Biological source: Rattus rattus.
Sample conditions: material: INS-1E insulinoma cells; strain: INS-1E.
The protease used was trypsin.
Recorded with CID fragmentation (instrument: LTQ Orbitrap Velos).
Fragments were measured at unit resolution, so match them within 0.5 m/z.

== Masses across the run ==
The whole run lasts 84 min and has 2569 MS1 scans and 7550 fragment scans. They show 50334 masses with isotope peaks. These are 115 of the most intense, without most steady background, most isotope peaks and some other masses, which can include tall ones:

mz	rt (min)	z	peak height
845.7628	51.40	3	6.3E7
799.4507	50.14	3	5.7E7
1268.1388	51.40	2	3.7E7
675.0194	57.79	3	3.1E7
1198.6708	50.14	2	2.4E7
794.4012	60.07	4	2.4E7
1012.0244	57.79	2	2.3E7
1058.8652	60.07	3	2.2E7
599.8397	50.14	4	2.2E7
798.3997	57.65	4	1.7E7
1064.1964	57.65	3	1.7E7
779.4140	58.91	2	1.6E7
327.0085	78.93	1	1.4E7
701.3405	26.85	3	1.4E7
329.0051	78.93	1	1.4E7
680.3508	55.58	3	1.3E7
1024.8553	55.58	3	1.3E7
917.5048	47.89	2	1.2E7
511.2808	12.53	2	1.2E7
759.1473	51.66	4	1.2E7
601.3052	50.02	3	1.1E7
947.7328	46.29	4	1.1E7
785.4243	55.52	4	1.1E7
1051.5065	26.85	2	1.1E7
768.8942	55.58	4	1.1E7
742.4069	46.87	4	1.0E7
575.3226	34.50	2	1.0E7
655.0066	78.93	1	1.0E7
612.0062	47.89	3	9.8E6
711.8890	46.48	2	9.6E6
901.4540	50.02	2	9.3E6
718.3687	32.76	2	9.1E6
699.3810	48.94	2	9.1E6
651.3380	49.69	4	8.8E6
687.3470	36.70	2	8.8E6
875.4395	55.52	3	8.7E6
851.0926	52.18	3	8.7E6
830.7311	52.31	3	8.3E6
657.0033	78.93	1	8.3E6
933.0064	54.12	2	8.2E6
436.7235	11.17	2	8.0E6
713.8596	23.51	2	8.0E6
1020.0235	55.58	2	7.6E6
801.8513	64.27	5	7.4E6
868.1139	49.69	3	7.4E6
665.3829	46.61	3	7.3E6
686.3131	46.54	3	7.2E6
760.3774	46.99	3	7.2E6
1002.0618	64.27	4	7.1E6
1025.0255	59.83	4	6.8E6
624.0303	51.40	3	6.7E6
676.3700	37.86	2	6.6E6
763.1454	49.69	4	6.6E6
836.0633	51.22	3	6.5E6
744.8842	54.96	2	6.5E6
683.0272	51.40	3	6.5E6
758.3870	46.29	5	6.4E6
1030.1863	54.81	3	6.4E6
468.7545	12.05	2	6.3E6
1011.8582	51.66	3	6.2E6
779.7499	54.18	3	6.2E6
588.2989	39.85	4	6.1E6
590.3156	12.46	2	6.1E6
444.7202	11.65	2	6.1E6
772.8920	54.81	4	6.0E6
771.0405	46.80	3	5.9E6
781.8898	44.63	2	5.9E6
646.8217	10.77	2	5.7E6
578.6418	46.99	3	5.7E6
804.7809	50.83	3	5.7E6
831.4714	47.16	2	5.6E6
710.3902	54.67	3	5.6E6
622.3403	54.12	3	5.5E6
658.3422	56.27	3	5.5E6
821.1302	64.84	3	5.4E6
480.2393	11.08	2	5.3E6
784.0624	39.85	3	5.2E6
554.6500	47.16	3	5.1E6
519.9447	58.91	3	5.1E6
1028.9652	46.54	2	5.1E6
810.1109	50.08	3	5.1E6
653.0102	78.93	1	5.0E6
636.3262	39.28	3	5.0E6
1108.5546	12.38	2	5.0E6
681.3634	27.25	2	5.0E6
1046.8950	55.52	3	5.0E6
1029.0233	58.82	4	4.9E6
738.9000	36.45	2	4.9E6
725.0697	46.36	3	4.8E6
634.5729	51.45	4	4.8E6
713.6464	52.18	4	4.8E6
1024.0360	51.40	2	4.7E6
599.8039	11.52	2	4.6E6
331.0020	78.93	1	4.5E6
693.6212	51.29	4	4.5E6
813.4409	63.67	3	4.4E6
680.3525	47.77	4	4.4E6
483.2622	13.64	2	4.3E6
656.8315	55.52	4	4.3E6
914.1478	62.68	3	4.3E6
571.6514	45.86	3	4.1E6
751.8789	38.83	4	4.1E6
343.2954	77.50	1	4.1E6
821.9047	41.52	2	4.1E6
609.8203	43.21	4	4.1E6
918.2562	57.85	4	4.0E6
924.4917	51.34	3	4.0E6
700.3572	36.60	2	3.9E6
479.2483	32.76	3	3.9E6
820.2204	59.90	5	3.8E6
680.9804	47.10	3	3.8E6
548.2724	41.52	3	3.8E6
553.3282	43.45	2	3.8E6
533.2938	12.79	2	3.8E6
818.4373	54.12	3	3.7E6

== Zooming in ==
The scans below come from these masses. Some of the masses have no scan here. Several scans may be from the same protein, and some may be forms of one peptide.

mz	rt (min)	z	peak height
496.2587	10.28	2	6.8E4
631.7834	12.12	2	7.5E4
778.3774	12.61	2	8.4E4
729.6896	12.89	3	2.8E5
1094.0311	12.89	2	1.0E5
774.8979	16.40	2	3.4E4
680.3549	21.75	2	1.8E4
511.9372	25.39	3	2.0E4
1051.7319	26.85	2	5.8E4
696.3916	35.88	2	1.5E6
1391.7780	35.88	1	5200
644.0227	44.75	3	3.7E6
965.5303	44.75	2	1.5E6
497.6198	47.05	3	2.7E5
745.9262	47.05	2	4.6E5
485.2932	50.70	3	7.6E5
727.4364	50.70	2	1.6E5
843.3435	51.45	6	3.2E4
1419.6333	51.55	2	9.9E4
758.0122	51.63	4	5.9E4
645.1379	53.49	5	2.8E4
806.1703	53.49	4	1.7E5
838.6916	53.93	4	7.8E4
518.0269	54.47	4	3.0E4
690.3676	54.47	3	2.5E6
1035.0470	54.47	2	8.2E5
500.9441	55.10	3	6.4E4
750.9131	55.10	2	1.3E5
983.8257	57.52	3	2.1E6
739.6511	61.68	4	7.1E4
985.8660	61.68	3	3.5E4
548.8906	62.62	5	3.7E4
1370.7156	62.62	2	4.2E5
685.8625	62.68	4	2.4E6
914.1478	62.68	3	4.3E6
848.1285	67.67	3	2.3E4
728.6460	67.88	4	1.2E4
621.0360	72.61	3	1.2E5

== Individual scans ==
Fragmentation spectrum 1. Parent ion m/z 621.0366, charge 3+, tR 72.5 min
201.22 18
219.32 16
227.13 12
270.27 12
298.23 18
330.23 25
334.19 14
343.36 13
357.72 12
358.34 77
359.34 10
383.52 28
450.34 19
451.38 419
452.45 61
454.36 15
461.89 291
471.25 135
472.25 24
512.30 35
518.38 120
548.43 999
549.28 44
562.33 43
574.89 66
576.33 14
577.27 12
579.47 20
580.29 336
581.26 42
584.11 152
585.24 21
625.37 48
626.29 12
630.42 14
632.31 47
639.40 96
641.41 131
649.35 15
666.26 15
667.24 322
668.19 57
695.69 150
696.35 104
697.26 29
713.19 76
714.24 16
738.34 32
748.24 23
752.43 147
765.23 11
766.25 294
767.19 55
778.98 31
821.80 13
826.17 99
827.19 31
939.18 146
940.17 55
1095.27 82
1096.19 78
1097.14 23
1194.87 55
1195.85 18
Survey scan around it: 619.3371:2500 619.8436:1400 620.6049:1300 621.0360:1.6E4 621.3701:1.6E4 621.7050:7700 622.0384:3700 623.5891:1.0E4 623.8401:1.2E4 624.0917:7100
Fragment annotation:
mz,ion
451.38,y1+
452.45,y1+ 13C
471.25,b4+
472.25,b4+ 13C
518.38,y6++
548.43,b9++
562.33,y2-H2O+
574.89,y7++
580.29,y2+
581.26,y2+ 13C
584.11,b5+
585.24,b5+ 13C
632.31,b11-H2O++
639.40,y8++
641.41,b11++
667.24,y3+
668.19,y3+ 13C
695.69,y9++
713.19,b6+
714.24,b6+ 13C
748.24,y4-H2O+
752.43,y10++
766.25,y4+
767.19,y4+ 13C
826.17,b7+
827.19,b7+ 13C
939.18,b8+
940.17,b8+ 13C
1095.27,b9+
Top candidate: (ac)-SDILLELLRVSEK(itraq8) - confident, 99%
Source protein: inositol-1,4-bisphosphate 1-phosphatase (Inpp1, A0ABK0LV86, Rattus norvegicus)

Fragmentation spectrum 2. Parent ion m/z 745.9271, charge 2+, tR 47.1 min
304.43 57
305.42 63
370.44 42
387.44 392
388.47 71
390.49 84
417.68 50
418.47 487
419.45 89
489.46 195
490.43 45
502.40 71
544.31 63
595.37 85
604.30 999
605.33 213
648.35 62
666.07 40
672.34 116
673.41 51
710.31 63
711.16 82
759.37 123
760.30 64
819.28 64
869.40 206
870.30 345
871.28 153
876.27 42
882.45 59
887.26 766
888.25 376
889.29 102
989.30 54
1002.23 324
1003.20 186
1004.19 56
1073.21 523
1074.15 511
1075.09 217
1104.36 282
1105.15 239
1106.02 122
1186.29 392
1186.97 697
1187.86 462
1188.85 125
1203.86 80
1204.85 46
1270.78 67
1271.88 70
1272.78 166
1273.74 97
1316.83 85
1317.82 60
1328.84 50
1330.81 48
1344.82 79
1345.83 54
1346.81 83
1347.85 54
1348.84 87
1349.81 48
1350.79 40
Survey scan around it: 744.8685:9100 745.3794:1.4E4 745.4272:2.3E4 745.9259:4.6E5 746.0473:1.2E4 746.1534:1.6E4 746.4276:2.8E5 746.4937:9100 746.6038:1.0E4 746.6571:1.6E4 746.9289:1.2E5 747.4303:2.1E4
Fragment annotation:
mz,ion
387.44,y3+
388.47,y3+ 13C
390.49,a1+
418.47,b1+
419.45,b1+ 13C
489.46,b2+
490.43,b2+ 13C
502.40,y4+
604.30,b3+
605.33,b3+ 13C
672.34,y6+
673.41,y6+ 13C
759.37,y7+
760.30,y7+ 13C
819.28,b5+
869.40,y8-H2O+
876.27,b6+
887.26,y8+
888.25,y8+ 13C
989.30,b7+
1002.23,y9+
1003.20,y9+ 13C
1073.21,y10+
1104.36,b8+
1316.83,b10+
1317.82,b10+ 13C
Top candidate: (itraq8)-LADQSGLDVIR - confident, 99%
Source protein: Large ribosomal subunit protein mL43 (Mrpl43, D3ZXF8, Rattus norvegicus)

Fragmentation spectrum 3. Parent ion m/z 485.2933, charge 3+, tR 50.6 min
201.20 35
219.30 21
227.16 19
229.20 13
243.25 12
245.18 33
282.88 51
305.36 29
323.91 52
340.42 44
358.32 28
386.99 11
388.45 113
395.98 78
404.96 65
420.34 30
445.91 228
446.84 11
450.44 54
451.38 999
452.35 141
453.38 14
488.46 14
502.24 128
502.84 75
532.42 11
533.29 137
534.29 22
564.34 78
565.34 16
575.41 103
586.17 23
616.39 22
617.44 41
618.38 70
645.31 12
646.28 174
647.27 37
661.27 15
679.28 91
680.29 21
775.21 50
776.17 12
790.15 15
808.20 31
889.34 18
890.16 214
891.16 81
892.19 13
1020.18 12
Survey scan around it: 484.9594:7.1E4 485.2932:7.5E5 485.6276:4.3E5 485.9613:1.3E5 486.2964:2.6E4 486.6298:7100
Fragment annotation:
mz,ion
282.88,y2++
388.45,b4++
404.96,y4++
445.91,b5++
451.38,y1+
452.35,y1+ 13C
502.24,b6++
533.29,b2+
534.29,b2+ 13C
564.34,y2+
565.34,y2+ 13C
618.38,a3+
646.28,b3+
647.27,b3+ 13C
679.28,y3+
680.29,y3+ 13C
775.21,b4+
776.17,b4+ 13C
808.20,y4+
890.16,b5+
891.16,b5+ 13C
Top candidate: (itraq8)-DLLEDLK(itraq8) - fairly confident, 95%
Source protein: Annexin A4 (Anxa4, P55260, Rattus norvegicus)

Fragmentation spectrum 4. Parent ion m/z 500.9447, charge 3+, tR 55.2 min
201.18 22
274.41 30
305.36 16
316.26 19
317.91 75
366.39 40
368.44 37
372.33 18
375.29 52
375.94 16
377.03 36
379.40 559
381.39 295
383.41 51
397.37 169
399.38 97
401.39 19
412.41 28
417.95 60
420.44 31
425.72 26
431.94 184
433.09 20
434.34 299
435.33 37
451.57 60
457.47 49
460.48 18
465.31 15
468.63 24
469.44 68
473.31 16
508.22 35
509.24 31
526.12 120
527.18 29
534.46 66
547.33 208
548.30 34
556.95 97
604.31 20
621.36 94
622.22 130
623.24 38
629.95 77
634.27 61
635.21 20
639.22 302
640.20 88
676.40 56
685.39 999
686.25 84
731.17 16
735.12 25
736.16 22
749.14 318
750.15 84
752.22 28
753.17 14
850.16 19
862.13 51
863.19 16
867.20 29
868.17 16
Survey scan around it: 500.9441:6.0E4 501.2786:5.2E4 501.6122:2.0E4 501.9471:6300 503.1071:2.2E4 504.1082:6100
Fragment annotation:
mz,ion
431.94,b5++
434.34,y7++ or b1+
508.22,y4-H2O+
526.12,y4+
527.18,y4+ 13C
534.46,y9++
547.33,b2+
548.30,b2+ 13C
556.95,b7++
621.36,b8++
622.22,y5-NH3+
623.24,y5-NH3+ 13C
634.27,b3+
635.21,b3+ 13C
639.22,y5+
640.20,y5+ 13C
685.39,b9++
749.14,b4+
750.15,b4+ 13C
752.22,y6+
753.17,y6+ 13C
Top candidate: (itraq8)-ELSDIIHEQL - tentative, 50%; (itraq8)-ELSDIIHEQI - tentative, 50%
Source protein: Dedicator of cytokinesis 11 (Dock11, A0A0G2JV16, Rattus norvegicus)

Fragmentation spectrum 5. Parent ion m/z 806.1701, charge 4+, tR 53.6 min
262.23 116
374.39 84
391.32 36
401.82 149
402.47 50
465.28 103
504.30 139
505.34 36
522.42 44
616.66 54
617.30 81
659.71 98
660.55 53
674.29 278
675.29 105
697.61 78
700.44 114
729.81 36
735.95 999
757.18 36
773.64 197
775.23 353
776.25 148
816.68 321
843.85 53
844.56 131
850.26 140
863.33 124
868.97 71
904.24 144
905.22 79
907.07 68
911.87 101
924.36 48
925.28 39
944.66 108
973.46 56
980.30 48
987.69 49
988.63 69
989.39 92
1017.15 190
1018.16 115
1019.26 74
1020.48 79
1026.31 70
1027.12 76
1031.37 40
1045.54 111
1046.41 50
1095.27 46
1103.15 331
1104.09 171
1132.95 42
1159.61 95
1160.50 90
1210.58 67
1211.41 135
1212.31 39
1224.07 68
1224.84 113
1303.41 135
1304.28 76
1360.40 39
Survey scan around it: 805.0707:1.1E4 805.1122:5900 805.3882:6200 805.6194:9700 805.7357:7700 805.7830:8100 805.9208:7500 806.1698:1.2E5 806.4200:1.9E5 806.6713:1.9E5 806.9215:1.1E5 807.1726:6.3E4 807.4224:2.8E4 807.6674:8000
Fragment annotation:
mz,ion
262.23,y2+
401.82,b4++
504.30,y4+
505.34,y4+ 13C
522.42,b6++
617.30,y5+
659.71,b13+++
674.29,y6+
675.29,y6+ 13C
700.44,b9++
735.95,b15+++
773.64,b16+++
775.23,y7+
776.25,y7+ 13C
816.68,b17+++
850.26,b18+++
904.24,y8+
905.22,y8+ 13C
911.87,y15++
944.66,b21+++
989.39,b13++
1045.54,b14++
1103.15,b15++
1159.61,b16++
1210.58,y20++
1224.07,b17++
1303.41,b19++
Top candidate: (itraq8)-ERPDLQLQDRYEEIDLETGILESR - confident, 99%
Source protein: General transcription factor 3C polypeptide 1 (Gtf3c1, Q63505, Rattus norvegicus)

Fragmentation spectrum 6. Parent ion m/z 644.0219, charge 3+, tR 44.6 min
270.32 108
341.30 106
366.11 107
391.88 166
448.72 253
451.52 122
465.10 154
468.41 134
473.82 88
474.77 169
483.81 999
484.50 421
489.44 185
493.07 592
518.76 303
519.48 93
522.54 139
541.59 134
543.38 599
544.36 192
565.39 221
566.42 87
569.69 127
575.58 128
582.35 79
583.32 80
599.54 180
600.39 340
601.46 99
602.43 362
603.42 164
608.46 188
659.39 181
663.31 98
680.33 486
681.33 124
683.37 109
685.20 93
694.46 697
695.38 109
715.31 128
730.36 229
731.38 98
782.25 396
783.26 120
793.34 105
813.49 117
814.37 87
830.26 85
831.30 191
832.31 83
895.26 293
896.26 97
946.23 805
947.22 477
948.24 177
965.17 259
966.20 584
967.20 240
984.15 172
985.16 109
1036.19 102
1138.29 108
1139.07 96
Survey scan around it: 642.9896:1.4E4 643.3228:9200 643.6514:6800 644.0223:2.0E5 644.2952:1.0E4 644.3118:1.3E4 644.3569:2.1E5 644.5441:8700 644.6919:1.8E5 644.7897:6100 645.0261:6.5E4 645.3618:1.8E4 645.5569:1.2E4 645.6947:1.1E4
Fragment annotation:
mz,ion
489.44,b2+
493.07,y10++
522.54,b8++
543.38,y5+
544.36,y5+ 13C
602.43,b3+
603.42,b3+ 13C
608.46,b10++
659.39,b4+
694.46,b12++
715.31,y7+
730.36,b5+
731.38,b5+ 13C
830.26,y8+
831.30,b6+
832.31,b6+ 13C
Top candidate: (itraq8)-ALIGATDPGDATPGTIR - confident, 99%
Source protein: Nucleoside diphosphate kinase (Nme3, Q99NI1, Rattus norvegicus)

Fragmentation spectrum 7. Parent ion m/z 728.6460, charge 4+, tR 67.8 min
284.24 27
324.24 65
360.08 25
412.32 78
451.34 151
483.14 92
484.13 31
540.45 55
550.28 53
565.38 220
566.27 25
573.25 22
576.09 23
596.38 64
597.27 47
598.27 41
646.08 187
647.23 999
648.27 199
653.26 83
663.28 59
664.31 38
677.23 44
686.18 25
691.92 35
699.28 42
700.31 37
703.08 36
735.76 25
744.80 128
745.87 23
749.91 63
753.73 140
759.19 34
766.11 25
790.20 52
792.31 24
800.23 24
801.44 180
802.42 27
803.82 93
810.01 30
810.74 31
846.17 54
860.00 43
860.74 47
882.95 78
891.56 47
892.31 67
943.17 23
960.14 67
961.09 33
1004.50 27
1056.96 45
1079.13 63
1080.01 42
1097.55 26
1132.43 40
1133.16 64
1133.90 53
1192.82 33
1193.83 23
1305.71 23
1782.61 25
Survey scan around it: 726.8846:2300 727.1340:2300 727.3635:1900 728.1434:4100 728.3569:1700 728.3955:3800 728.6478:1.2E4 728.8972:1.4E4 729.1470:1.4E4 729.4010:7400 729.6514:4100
Fragment annotation:
mz,ion
324.24,y3++
451.34,y1+
565.38,y8++
647.23,y3+
648.27,y3+ 13C
653.26,b9++
677.23,b4+
744.80,b11-H2O++
753.73,b11++
790.20,b5+
801.44,b12-H2O++
803.82,y12++
846.17,y5+
882.95,b13-H2O++
1097.55,b17++
1133.16,b18++
1305.71,b9+
1782.61,b13+
Top candidate: (itraq8)-DGTVLC(cam)ELINSLYPEGQAPVK(itraq8) - confident, 99%
Source protein: Transgelin-2 (Tagln2, Q5XFX0, Rattus norvegicus)

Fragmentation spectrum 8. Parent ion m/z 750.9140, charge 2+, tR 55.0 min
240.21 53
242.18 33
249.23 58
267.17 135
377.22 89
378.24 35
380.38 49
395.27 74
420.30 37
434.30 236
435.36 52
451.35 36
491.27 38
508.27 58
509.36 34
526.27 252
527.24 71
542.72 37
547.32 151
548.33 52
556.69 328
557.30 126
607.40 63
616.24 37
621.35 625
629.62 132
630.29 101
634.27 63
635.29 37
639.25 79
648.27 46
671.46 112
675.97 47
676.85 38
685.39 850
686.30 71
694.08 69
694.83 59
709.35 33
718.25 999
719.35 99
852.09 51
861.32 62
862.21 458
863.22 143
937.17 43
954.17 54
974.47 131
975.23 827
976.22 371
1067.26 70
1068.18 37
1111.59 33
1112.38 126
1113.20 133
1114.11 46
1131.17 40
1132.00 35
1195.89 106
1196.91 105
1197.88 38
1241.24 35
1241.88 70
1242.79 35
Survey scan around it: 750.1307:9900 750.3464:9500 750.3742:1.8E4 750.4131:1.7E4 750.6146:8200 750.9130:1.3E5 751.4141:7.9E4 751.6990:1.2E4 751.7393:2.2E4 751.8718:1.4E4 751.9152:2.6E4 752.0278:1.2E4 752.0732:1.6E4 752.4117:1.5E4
Fragment annotation:
mz,ion
242.18,y2-H2O+
434.30,b1+ or y7++
508.27,y4-H2O+
526.27,y4+
527.24,y4+ 13C
547.32,b2+
548.33,b2+ 13C
556.69,b7++
616.24,b3-H2O+
621.35,b8++
634.27,b3+
639.25,y5+
685.39,b9++
862.21,b5+
863.22,b5+ 13C
975.23,b6+
976.22,b6+ 13C
1112.38,b7+
Top candidate: (itraq8)-ELSDIIHEQL - tentative, 50%; (itraq8)-ELSDIIHEQI - tentative, 50%
Source protein: Dedicator of cytokinesis 11 (Dock11, A0A0G2JV16, Rattus norvegicus)

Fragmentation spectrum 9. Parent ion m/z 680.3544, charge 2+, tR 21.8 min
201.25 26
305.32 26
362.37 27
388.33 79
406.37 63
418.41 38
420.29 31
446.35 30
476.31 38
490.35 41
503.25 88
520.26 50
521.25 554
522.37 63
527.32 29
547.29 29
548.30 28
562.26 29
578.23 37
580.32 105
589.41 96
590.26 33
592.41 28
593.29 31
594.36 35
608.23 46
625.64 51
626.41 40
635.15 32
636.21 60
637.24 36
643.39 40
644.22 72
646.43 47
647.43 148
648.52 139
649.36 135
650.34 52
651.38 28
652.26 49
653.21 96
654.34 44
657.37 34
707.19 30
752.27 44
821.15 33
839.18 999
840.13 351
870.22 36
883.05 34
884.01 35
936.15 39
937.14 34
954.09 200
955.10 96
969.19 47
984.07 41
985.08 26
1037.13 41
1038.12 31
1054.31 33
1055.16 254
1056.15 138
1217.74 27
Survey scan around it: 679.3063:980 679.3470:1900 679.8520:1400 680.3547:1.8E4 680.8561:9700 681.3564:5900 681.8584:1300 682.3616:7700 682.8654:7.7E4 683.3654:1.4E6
Fragment annotation: none
Top candidate: unidentified

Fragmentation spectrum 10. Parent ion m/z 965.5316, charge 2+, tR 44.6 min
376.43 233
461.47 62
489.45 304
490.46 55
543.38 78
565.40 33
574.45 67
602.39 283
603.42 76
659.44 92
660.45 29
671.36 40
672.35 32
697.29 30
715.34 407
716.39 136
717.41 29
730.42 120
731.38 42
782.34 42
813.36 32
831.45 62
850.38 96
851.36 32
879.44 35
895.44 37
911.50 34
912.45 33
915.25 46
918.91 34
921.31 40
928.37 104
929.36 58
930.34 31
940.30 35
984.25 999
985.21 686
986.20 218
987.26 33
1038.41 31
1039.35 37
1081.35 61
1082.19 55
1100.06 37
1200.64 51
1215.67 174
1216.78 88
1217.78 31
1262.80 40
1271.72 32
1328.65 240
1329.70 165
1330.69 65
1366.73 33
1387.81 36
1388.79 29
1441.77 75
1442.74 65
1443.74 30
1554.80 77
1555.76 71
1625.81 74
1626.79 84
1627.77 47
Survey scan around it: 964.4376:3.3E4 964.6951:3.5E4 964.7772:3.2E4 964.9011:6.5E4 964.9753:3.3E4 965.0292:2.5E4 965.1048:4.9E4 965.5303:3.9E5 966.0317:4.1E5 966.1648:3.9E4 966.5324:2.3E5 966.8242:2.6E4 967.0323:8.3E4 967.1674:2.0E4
The same neutral mass as scan 6, in a different charge state and at about the same time. The peaks in common include scan 6's b2+, b3+, b4+, b5+, b6+, y5+ and y7+.
Fragment annotation:
mz,ion
376.43,b1+
461.47,a2+
489.45,b2+
490.46,b2+ 13C
543.38,y5+
574.45,a3+
602.39,b3+
603.42,b3+ 13C
659.44,b4+
660.45,b4+ 13C
715.34,y7+
716.39,y7+ 13C
730.42,b5+
731.38,b5+ 13C
831.45,b6+
1200.64,y12+
1215.67,b10+
1216.78,b10+ 13C
1271.72,y13+
1328.65,y14+
1329.70,y14+ 13C
1387.81,b12+
1388.79,b12+ 13C
1441.77,y15+
1442.74,y15+ 13C
1554.80,y16+
1555.76,y16+ 13C
Top candidate: (itraq8)-ALIGATDPGDATPGTIR - confident, 99%
Source protein: Nucleoside diphosphate kinase (Nme3, Q99NI1, Rattus norvegicus)

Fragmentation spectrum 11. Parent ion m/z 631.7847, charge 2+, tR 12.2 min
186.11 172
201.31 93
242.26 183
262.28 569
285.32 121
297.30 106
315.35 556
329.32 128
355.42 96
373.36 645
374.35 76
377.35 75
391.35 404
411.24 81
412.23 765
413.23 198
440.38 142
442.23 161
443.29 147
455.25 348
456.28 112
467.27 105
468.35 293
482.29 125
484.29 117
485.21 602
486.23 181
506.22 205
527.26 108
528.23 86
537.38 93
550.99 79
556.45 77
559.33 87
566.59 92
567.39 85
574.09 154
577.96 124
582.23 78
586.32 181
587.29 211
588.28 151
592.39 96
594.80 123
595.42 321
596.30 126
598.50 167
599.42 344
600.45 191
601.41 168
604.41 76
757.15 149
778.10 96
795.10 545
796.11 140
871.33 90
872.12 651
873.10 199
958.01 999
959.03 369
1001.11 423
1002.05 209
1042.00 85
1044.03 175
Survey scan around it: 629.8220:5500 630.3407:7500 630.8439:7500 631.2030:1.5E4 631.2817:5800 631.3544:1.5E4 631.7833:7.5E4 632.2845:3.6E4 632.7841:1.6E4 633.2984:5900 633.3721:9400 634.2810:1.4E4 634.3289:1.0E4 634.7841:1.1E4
Fragment annotation:
mz,ion
262.28,y2+
391.35,y3+
440.38,a1+
468.35,b1+
506.22,y4+
757.15,b3+
795.10,y6+
796.11,y6+ 13C
Top candidate: (itraq8)-YC(cam)EDESR - fairly confident, 85%
Source protein: Symplekin scaffold protein (Sympk, A0A0G2K1E5, Rattus norvegicus)

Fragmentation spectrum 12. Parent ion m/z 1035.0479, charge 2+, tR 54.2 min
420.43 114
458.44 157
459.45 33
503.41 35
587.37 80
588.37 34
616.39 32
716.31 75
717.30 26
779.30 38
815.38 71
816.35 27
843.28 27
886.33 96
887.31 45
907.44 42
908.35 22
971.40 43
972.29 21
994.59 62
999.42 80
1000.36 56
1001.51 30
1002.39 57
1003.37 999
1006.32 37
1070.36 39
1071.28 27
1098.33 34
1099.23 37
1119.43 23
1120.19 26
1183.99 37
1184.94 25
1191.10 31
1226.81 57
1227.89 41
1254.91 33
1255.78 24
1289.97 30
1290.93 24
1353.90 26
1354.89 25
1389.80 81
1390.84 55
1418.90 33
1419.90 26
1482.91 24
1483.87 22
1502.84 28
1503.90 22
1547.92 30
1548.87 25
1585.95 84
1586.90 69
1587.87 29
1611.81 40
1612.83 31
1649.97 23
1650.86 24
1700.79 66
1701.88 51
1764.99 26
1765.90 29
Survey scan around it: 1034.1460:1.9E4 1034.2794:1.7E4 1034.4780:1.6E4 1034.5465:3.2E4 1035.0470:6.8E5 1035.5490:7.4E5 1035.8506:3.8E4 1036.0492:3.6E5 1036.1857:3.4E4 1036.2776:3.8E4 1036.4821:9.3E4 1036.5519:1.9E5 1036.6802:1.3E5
Fragment annotation:
mz,ion
420.43,b1+
458.44,y4+
459.45,y4+ 13C
587.37,y5+
588.37,y5+ 13C
716.31,y6+
717.30,y6+ 13C
843.28,b4+
886.33,y8+
887.31,y8+ 13C
971.40,b5+
972.29,b5+ 13C
999.42,y9+
1000.36,y9+ 13C
1070.36,b6+
1071.28,b6+ 13C
1353.90,b9+
1354.89,b9+ 13C
1389.80,y12+
1390.84,y12+ 13C
1482.91,b10+
1483.87,b10+ 13C
1502.84,y13+
1503.90,y13+ 13C
1611.81,b11+
1612.83,b11+ 13C
1649.97,y14+
1650.86,y14+ 13C
Top candidate: (itraq8)-DM(ox)LYQVLAVEEPSVR - confident, 99%
Source protein: Sepiapterin reductase (Spr, P18297, Rattus norvegicus)

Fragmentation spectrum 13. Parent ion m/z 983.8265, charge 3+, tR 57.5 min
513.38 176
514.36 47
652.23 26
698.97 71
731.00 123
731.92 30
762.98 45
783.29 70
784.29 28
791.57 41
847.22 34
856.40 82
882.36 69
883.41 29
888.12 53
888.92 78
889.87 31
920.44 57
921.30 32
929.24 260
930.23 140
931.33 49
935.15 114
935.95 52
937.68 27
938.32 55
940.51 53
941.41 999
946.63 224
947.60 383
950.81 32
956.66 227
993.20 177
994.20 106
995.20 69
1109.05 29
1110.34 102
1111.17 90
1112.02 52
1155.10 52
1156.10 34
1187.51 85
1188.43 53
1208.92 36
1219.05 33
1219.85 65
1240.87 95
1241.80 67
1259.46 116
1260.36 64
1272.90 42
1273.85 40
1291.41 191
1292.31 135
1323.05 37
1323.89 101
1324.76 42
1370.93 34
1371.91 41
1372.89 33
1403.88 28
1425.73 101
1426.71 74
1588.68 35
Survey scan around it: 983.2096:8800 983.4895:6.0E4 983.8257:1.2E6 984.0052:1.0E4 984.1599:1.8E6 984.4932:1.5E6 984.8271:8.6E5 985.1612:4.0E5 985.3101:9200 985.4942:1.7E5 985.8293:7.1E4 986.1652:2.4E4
Fragment annotation:
mz,ion
513.38,y4+
514.36,y4+ 13C
762.98,y12++
783.29,b4+
784.29,b4+ 13C
791.57,b11++
856.40,y14++
882.36,b5+
883.41,b5+ 13C
929.24,b13++
1110.34,b7+
1111.17,b7+ 13C
1187.51,y10-H2O+
1188.43,y10-H2O+ 13C
1219.05,b18++
1425.73,b10+
1426.71,b10+ 13C
Top candidate: (itraq8)-TTYLVLDEADRM(diox)LDMGFEPQIR - doubtful, 30%; (itraq8)-TTYLVLDEADRMLDM(diox)GFEPQIR - doubtful, 10%
Source protein: Probable ATP-dependent RNA helicase DDX5 (Ddx5, A0A8I6G4Y3, Rattus norvegicus), if the peptide is right

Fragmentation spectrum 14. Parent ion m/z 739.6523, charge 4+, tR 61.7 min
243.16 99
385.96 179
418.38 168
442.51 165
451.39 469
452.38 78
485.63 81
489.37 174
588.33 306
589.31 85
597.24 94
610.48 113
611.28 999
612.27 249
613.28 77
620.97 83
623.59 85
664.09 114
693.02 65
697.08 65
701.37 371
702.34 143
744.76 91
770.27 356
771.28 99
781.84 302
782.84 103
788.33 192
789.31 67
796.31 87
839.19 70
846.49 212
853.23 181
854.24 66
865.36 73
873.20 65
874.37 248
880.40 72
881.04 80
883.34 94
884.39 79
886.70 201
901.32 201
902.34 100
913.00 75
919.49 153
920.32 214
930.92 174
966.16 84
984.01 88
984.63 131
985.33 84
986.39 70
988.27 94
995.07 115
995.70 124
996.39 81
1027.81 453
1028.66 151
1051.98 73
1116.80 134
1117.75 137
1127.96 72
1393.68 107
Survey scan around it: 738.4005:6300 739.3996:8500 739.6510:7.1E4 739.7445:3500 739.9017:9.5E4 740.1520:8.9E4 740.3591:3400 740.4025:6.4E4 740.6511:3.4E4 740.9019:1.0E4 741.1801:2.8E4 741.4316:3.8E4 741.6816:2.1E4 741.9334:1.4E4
Fragment annotation:
mz,ion
418.38,b1+
451.39,y1+
452.38,y1+ 13C
489.37,b2+
588.33,b3+
589.31,b3+ 13C
611.28,y2+
612.27,y2+ 13C
701.37,b4+
702.34,b4+ 13C
781.84,y10++
788.33,b5+
789.31,b5+ 13C
846.49,y11++
853.23,y4+
854.24,y4+ 13C
865.36,b13-H2O++
874.37,b13++
920.32,y12++
930.92,b14++
984.63,y13++
995.70,b15++
1027.81,y14++
1051.98,b16++
1116.80,b17++
1117.75,b8+
1127.96,y16++
1393.68,b10+
Top candidate: (itraq8)-IAVLSLSEM(ox)EPQELELELC(cam)K(itraq8) - confident, 99%
Source protein: Inositol polyphosphate-5-phosphatase F (Inpp5f, A0A8I5ZLP4, Rattus norvegicus)

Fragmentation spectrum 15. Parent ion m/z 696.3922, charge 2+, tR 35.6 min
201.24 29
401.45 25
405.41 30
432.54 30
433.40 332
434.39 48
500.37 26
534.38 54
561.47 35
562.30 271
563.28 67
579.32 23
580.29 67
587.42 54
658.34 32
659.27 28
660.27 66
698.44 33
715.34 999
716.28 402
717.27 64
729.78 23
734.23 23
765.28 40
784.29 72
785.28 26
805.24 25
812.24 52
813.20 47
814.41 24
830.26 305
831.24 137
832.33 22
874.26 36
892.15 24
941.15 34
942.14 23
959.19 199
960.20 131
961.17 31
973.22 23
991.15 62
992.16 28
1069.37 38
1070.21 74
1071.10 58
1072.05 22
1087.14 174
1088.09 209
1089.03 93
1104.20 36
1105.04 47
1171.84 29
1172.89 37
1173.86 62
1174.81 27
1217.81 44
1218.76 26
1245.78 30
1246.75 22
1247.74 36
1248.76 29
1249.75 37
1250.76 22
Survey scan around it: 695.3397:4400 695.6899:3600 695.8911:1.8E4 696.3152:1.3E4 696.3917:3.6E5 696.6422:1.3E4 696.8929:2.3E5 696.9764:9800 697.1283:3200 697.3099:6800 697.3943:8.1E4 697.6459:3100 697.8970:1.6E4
Fragment annotation:
mz,ion
433.40,b1+
434.39,b1+ 13C
658.34,b3+
734.23,y7+
959.19,y9+
960.20,y9+ 13C
Top candidate: (itraq8)-QQPAGRAGFR - fairly confident, 85%
Source protein: ELAV-like protein (Elavl2, A0ABK0LVM2, Rattus norvegicus)

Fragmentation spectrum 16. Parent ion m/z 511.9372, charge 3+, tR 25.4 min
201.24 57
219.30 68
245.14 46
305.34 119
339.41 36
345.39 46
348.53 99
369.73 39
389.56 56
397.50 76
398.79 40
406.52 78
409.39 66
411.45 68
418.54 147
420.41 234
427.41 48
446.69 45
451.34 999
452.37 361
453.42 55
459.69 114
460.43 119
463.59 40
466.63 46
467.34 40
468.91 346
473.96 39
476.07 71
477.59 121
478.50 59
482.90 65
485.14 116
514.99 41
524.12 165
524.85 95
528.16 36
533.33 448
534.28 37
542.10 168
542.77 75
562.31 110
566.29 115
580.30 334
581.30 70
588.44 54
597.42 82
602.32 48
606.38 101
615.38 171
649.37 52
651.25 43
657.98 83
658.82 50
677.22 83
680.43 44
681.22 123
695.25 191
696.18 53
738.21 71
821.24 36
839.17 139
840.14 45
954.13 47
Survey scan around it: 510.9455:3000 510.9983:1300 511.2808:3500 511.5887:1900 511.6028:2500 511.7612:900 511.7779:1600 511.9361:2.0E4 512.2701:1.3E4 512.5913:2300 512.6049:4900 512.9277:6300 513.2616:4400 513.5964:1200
Fragment annotation:
mz,ion
369.73,b4++
398.79,y4++
420.41,b5++
427.41,y5++
451.34,y1+
452.37,y1+ 13C
468.91,b6-H2O++
477.59,b6++
485.14,y6++
533.33,b7-H2O++
542.10,b7++ or y7++
562.31,y2-H2O+
566.29,b2+
580.30,y2+
581.30,y2+ 13C
677.22,y3-H2O+
681.22,b3+
695.25,y3+
696.18,y3+ 13C
738.21,b4+
839.17,b5+
840.14,b5+ 13C
Top candidate: (itraq8)-FNDGTDEK(itraq8) - confident, 99%
Source protein: ATP synthase F(1) complex subunit alpha, mitochondrial (Atp5f1a, P15999, Rattus norvegicus)

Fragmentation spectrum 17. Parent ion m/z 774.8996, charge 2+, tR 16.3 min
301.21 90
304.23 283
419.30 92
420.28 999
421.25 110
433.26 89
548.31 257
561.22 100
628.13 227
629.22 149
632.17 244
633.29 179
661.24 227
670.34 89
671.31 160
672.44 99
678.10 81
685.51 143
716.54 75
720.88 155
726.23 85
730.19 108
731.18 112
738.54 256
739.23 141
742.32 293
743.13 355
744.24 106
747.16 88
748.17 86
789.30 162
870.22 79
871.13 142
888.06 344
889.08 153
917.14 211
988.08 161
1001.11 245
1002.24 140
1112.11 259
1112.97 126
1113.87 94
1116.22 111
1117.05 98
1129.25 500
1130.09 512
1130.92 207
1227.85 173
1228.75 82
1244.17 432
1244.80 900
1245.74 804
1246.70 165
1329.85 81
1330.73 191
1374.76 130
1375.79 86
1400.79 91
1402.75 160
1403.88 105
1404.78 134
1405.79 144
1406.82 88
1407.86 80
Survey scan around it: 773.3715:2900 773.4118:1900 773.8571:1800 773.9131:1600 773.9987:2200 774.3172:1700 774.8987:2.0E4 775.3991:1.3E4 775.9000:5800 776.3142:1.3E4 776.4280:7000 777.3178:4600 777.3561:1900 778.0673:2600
Fragment annotation:
mz,ion
304.23,y2+
420.28,b1+
421.25,b1+ 13C
433.26,y3+
548.31,b2+
561.22,y4+
632.17,y5+
661.24,b3+
742.32,y6-H2O+
789.30,b4+
870.22,y7-H2O+
888.06,y7+
889.08,y7+ 13C
1129.25,y9+
Top candidate: (itraq8)-DQLQQAQEER - confident, 99%
Source protein: GRIP1-associated protein 1 (Gripap1, Q9JHZ4, Rattus norvegicus)

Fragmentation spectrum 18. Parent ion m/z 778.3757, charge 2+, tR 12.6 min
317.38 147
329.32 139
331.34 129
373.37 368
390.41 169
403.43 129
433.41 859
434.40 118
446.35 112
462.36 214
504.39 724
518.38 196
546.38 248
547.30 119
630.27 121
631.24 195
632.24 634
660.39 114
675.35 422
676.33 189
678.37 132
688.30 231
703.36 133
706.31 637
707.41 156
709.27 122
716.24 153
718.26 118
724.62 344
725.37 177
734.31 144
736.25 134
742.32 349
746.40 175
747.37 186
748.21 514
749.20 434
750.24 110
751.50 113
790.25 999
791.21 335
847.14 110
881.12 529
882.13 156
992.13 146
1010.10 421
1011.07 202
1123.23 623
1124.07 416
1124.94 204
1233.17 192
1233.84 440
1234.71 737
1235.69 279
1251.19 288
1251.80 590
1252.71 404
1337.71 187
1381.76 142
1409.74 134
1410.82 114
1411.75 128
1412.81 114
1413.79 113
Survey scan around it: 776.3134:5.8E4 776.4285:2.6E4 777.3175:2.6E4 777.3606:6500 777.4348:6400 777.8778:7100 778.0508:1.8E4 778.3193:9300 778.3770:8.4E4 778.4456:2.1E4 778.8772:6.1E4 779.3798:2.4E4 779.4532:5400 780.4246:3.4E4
Fragment annotation:
mz,ion
390.41,y6++
688.30,b5-H2O+
706.31,b5+
707.41,b5+ 13C
847.14,b7-NH3+
1010.10,y8+
1011.07,y8+ 13C
Top candidate: (ac)-MTRDC(cam)ASFIRTR - tentative, 55%
Source protein: Enzymatic glycosylation-regulating gene protein (Gcnt1, A0A8I5ZR94, Rattus norvegicus), if the peptide is right

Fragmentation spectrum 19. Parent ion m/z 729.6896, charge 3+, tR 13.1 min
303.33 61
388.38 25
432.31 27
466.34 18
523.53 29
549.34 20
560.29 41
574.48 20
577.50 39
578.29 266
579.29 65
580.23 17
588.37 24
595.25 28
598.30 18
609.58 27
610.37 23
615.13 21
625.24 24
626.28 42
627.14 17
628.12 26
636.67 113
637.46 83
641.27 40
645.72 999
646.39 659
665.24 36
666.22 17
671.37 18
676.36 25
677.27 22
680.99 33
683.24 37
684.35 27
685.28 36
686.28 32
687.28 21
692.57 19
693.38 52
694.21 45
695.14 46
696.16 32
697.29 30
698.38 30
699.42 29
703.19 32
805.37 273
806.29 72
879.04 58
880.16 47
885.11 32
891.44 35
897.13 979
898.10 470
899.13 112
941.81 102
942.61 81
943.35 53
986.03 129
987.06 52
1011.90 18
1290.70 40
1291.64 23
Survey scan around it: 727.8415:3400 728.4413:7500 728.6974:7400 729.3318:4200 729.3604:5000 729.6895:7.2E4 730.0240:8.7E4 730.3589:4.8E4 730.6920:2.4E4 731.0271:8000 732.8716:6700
Fragment annotation:
mz,ion
303.33,y2+
432.31,y3+
560.29,b3-H2O+
578.29,b3+
579.29,b3+ 13C
588.37,b9++
636.67,b10-H2O++
645.72,b10++
665.24,b4+
666.22,b4+ 13C
703.19,y6+
891.44,y17++
897.13,y8+
898.10,y8+ 13C
1290.70,b10+
1291.64,b10+ 13C
Top candidate: (itraq8)-TGDSPAGREDPPAAEEQR - confident, 99%
Source protein: Proline rich transmembrane protein 1B (Prrt1b, M0RCN8, Rattus norvegicus)

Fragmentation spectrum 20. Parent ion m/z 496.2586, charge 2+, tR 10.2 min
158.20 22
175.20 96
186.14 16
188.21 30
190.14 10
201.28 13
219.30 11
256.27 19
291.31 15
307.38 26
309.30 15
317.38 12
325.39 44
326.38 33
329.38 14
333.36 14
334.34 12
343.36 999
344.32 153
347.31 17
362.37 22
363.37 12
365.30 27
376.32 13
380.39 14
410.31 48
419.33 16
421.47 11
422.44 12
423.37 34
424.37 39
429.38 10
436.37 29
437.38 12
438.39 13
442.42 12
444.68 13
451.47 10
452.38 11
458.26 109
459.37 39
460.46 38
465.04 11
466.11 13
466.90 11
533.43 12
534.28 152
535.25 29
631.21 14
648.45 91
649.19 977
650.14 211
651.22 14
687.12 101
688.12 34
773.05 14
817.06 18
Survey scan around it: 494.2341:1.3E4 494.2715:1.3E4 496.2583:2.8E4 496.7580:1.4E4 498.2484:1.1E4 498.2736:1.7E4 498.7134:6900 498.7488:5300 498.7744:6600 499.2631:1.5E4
Fragment annotation:
mz,ion
158.20,y1-NH3+
175.20,y1+
325.39,y3-H2O+
343.36,y3+
362.37,b1+
458.26,y4+
459.37,y4+ 13C
534.28,b3+
535.25,b3+ 13C
649.19,b4+
650.14,b4+ 13C
Top candidate: (itraq8)-GGDDPAR - confident, 98%
Source protein: N(4)-(Beta-N-acetylglucosaminyl)-L-asparaginase (Aga, P30919, Rattus norvegicus)

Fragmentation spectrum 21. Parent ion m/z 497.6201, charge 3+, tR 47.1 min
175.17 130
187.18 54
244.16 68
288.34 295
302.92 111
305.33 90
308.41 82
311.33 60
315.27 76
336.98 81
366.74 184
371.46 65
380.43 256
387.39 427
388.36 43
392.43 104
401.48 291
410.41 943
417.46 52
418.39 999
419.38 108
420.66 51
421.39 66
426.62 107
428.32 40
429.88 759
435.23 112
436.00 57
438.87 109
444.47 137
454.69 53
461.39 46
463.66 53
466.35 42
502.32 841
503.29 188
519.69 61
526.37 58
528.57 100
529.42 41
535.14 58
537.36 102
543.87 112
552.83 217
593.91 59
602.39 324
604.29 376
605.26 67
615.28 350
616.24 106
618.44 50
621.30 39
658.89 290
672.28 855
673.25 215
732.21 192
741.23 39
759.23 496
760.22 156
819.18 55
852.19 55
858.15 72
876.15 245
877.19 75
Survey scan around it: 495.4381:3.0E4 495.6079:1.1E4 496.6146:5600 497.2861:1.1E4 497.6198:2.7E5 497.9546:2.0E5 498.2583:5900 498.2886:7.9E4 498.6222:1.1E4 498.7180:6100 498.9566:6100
Same neutral mass as scan 2, in a different charge state and at about the same time. Recurring here: scan 2's b1+, b3+, y3+, y4+, y6+ and y7+.
Fragment annotation:
mz,ion
175.17,y1+
288.34,y2+
308.41,y5++
336.98,y6++
380.43,y7++
387.39,y3+
388.36,y3+ 13C
410.41,b5++
418.39,b1+
419.38,b1+ 13C
429.88,b6-H2O++
435.23,y8-H2O++
438.87,b6++
444.47,y8++
461.39,a2+
502.32,y4+
503.29,y4+ 13C
537.36,y10++
543.87,b8-H2O++
552.83,b8++
602.39,b9++
604.29,b3+
605.26,b3+ 13C
615.28,y5+
616.24,y5+ 13C
658.89,b10++
672.28,y6+
673.25,y6+ 13C
732.21,b4+
759.23,y7+
760.22,y7+ 13C
Top candidate: (itraq8)-LADQSGLDVIR - confident, 99%
Source protein: Large ribosomal subunit protein mL43 (Mrpl43, D3ZXF8, Rattus norvegicus)

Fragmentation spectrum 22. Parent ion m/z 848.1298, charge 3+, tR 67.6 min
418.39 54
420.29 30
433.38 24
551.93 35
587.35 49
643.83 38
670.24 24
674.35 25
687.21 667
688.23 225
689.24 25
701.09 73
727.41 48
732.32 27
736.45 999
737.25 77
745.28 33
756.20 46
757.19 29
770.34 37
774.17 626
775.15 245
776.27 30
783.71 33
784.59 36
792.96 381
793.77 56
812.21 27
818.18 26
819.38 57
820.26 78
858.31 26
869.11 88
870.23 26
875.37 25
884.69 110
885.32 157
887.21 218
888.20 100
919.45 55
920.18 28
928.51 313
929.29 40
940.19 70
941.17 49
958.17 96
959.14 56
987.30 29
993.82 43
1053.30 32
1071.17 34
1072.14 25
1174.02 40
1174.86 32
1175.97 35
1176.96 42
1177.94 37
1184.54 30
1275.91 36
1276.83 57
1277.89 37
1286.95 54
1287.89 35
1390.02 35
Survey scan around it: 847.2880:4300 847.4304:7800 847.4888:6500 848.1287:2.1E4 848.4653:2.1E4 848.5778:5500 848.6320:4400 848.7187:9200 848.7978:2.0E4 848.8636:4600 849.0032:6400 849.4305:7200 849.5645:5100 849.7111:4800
Fragment annotation:
mz,ion
674.35,b3+
687.21,y6+
688.23,y6+ 13C
736.45,b11++
745.28,b4+
756.20,y7-H2O+
774.17,y7+
775.15,y7+ 13C
792.96,b12++
858.31,b5+
869.11,y8-H2O+
885.32,b14++
887.21,y8+
888.20,y8+ 13C
928.51,b15++
958.17,y9+
959.14,y9+ 13C
987.30,b6+
1184.54,b20++
Top candidate: (itraq8)-QIQALEDALNALALSPEQGTR - confident, 99%
Source protein: Transcription termination factor 2 (Ttf2, A0A8I6A6T9, Rattus norvegicus)

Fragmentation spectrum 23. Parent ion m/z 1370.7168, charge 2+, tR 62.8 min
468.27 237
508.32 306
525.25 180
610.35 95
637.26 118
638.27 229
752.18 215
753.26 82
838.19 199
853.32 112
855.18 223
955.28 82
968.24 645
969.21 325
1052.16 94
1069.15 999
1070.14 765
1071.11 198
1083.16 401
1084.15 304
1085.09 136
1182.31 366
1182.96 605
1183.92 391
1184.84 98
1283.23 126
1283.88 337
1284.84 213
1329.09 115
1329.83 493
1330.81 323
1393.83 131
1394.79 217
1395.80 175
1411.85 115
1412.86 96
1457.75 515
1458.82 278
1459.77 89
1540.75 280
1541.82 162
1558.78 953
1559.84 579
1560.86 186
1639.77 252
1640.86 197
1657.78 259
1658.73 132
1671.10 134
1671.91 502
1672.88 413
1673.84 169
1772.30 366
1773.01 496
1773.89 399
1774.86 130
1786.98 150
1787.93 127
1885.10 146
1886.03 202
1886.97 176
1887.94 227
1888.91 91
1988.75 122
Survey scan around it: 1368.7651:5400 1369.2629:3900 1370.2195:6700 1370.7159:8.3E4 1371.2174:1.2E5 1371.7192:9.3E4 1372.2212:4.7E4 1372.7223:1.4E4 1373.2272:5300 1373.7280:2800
Fragment annotation:
mz,ion
468.27,b1+
508.32,y2+
525.25,b2+
610.35,a3+
637.26,y3+
638.27,b3+
752.18,b4+
753.26,b4+ 13C
853.32,b5+
855.18,y4+
968.24,y5+
969.21,y5+ 13C
1052.16,y15++
1182.31,y7+ or b8+
1283.88,y8+
1284.84,y8+ 13C
1329.83,b9+
1330.81,b9+ 13C
1394.79,y9-NH3+
1395.80,y9-NH3+ 13C
1411.85,y9+
1412.86,y9+ 13C
1457.75,b10+
1458.82,b10+ 13C
1540.75,b11-H2O+ or y10-H2O+
1558.78,y10+
1559.84,y10+ 13C
1639.77,b12-H2O+
1657.78,b12+
1658.73,b12+ 13C
1671.91,y11+
1672.88,y11+ 13C
1773.01,b13+
1773.89,b13+ 13C
1786.98,y12+
1787.93,y12+ 13C
1886.03,b14+
1886.97,b14+ 13C
1887.94,y13+
1888.91,y13+ 13C
1988.75,y14+
Top candidate: (itraq8)-YGINTTDIFQTVDLW(diox)EGK(itraq8) - fairly confident, 90%
Source protein: Transgelin-2 (Tagln2, Q5XFX0, Rattus norvegicus)

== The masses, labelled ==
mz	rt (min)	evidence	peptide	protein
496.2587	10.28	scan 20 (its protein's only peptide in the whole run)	(itraq8)-GGDDPAR	Aga (rests on one peptide)
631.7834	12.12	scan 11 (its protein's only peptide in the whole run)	(itraq8)-YC(cam)EDESR	Sympk (rests on one peptide)
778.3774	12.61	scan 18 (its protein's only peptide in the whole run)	(ac)-MTRDC(cam)ASFIRTR (uncertain)	Gcnt1, if the peptide is right (rests on one peptide)
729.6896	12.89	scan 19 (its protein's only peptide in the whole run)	(itraq8)-TGDSPAGREDPPAAEEQR	Prrt1b (rests on one peptide)
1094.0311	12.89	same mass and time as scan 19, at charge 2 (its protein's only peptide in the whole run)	(itraq8)-TGDSPAGREDPPAAEEQR	Prrt1b (rests on one peptide)
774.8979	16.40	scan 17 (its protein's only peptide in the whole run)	(itraq8)-DQLQQAQEER	Gripap1 (rests on one peptide)
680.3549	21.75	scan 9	unlabelled	-
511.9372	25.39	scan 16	(itraq8)-FNDGTDEK(itraq8)	Atp5f1a
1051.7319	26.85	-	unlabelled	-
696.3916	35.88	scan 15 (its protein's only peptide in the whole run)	(itraq8)-QQPAGRAGFR	Elavl2 (rests on one peptide)
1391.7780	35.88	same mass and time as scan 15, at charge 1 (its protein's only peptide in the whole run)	(itraq8)-QQPAGRAGFR	Elavl2 (rests on one peptide)
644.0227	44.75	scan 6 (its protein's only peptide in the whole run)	(itraq8)-ALIGATDPGDATPGTIR	Nme3 (rests on one peptide)
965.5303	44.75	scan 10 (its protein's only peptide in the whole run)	(itraq8)-ALIGATDPGDATPGTIR	Nme3 (rests on one peptide)
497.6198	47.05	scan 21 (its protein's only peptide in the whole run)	(itraq8)-LADQSGLDVIR	Mrpl43 (rests on one peptide)
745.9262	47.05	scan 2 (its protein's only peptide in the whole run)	(itraq8)-LADQSGLDVIR	Mrpl43 (rests on one peptide)
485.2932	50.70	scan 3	(itraq8)-DLLEDLK(itraq8)	Anxa4
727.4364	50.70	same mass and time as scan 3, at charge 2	(itraq8)-DLLEDLK(itraq8)	Anxa4
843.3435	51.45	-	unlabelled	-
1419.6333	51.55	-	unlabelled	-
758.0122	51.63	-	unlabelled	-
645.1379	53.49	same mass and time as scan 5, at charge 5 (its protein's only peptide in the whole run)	(itraq8)-ERPDLQLQDRYEEIDLETGILESR	Gtf3c1 (rests on one peptide)
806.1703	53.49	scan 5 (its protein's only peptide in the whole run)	(itraq8)-ERPDLQLQDRYEEIDLETGILESR	Gtf3c1 (rests on one peptide)
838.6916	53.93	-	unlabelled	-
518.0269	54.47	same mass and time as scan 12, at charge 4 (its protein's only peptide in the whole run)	(itraq8)-DM(ox)LYQVLAVEEPSVR	Spr (rests on one peptide)
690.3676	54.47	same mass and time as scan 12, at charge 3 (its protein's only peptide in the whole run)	(itraq8)-DM(ox)LYQVLAVEEPSVR	Spr (rests on one peptide)
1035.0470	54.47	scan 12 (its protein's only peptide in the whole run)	(itraq8)-DM(ox)LYQVLAVEEPSVR	Spr (rests on one peptide)
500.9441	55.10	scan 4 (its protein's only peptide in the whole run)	(itraq8)-ELSDIIHEQL (I or L uncertain)	Dock11 (rests on one peptide)
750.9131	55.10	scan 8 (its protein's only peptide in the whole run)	(itraq8)-ELSDIIHEQL (I or L uncertain)	Dock11 (rests on one peptide)
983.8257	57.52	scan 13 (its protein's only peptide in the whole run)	(itraq8)-TTYLVLDEADRM(diox)LDMGFEPQIR (only a guess)	Ddx5, if the peptide is right (rests on one peptide)
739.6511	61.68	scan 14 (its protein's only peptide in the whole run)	(itraq8)-IAVLSLSEM(ox)EPQELELELC(cam)K(itraq8)	Inpp5f (rests on one peptide)
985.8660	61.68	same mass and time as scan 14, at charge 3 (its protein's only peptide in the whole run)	(itraq8)-IAVLSLSEM(ox)EPQELELELC(cam)K(itraq8)	Inpp5f (rests on one peptide)
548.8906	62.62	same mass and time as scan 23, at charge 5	(itraq8)-YGINTTDIFQTVDLW(diox)EGK(itraq8)	Tagln2
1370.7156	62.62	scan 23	(itraq8)-YGINTTDIFQTVDLW(diox)EGK(itraq8)	Tagln2
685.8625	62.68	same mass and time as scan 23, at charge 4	(itraq8)-YGINTTDIFQTVDLW(diox)EGK(itraq8)	Tagln2
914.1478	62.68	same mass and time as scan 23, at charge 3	(itraq8)-YGINTTDIFQTVDLW(diox)EGK(itraq8)	Tagln2
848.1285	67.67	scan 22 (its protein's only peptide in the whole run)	(itraq8)-QIQALEDALNALALSPEQGTR	Ttf2 (rests on one peptide)
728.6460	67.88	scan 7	(itraq8)-DGTVLC(cam)ELINSLYPEGQAPVK(itraq8)	Tagln2
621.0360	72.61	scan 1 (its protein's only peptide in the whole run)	(ac)-SDILLELLRVSEK(itraq8)	Inpp1 (rests on one peptide)

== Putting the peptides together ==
- Scans 7 and 23: 2 peptides of Transgelin-2 (Tagln2, Q5XFX0, Rattus norvegicus). These scans cover residues 58-78 and 103-120 of its 199 residues.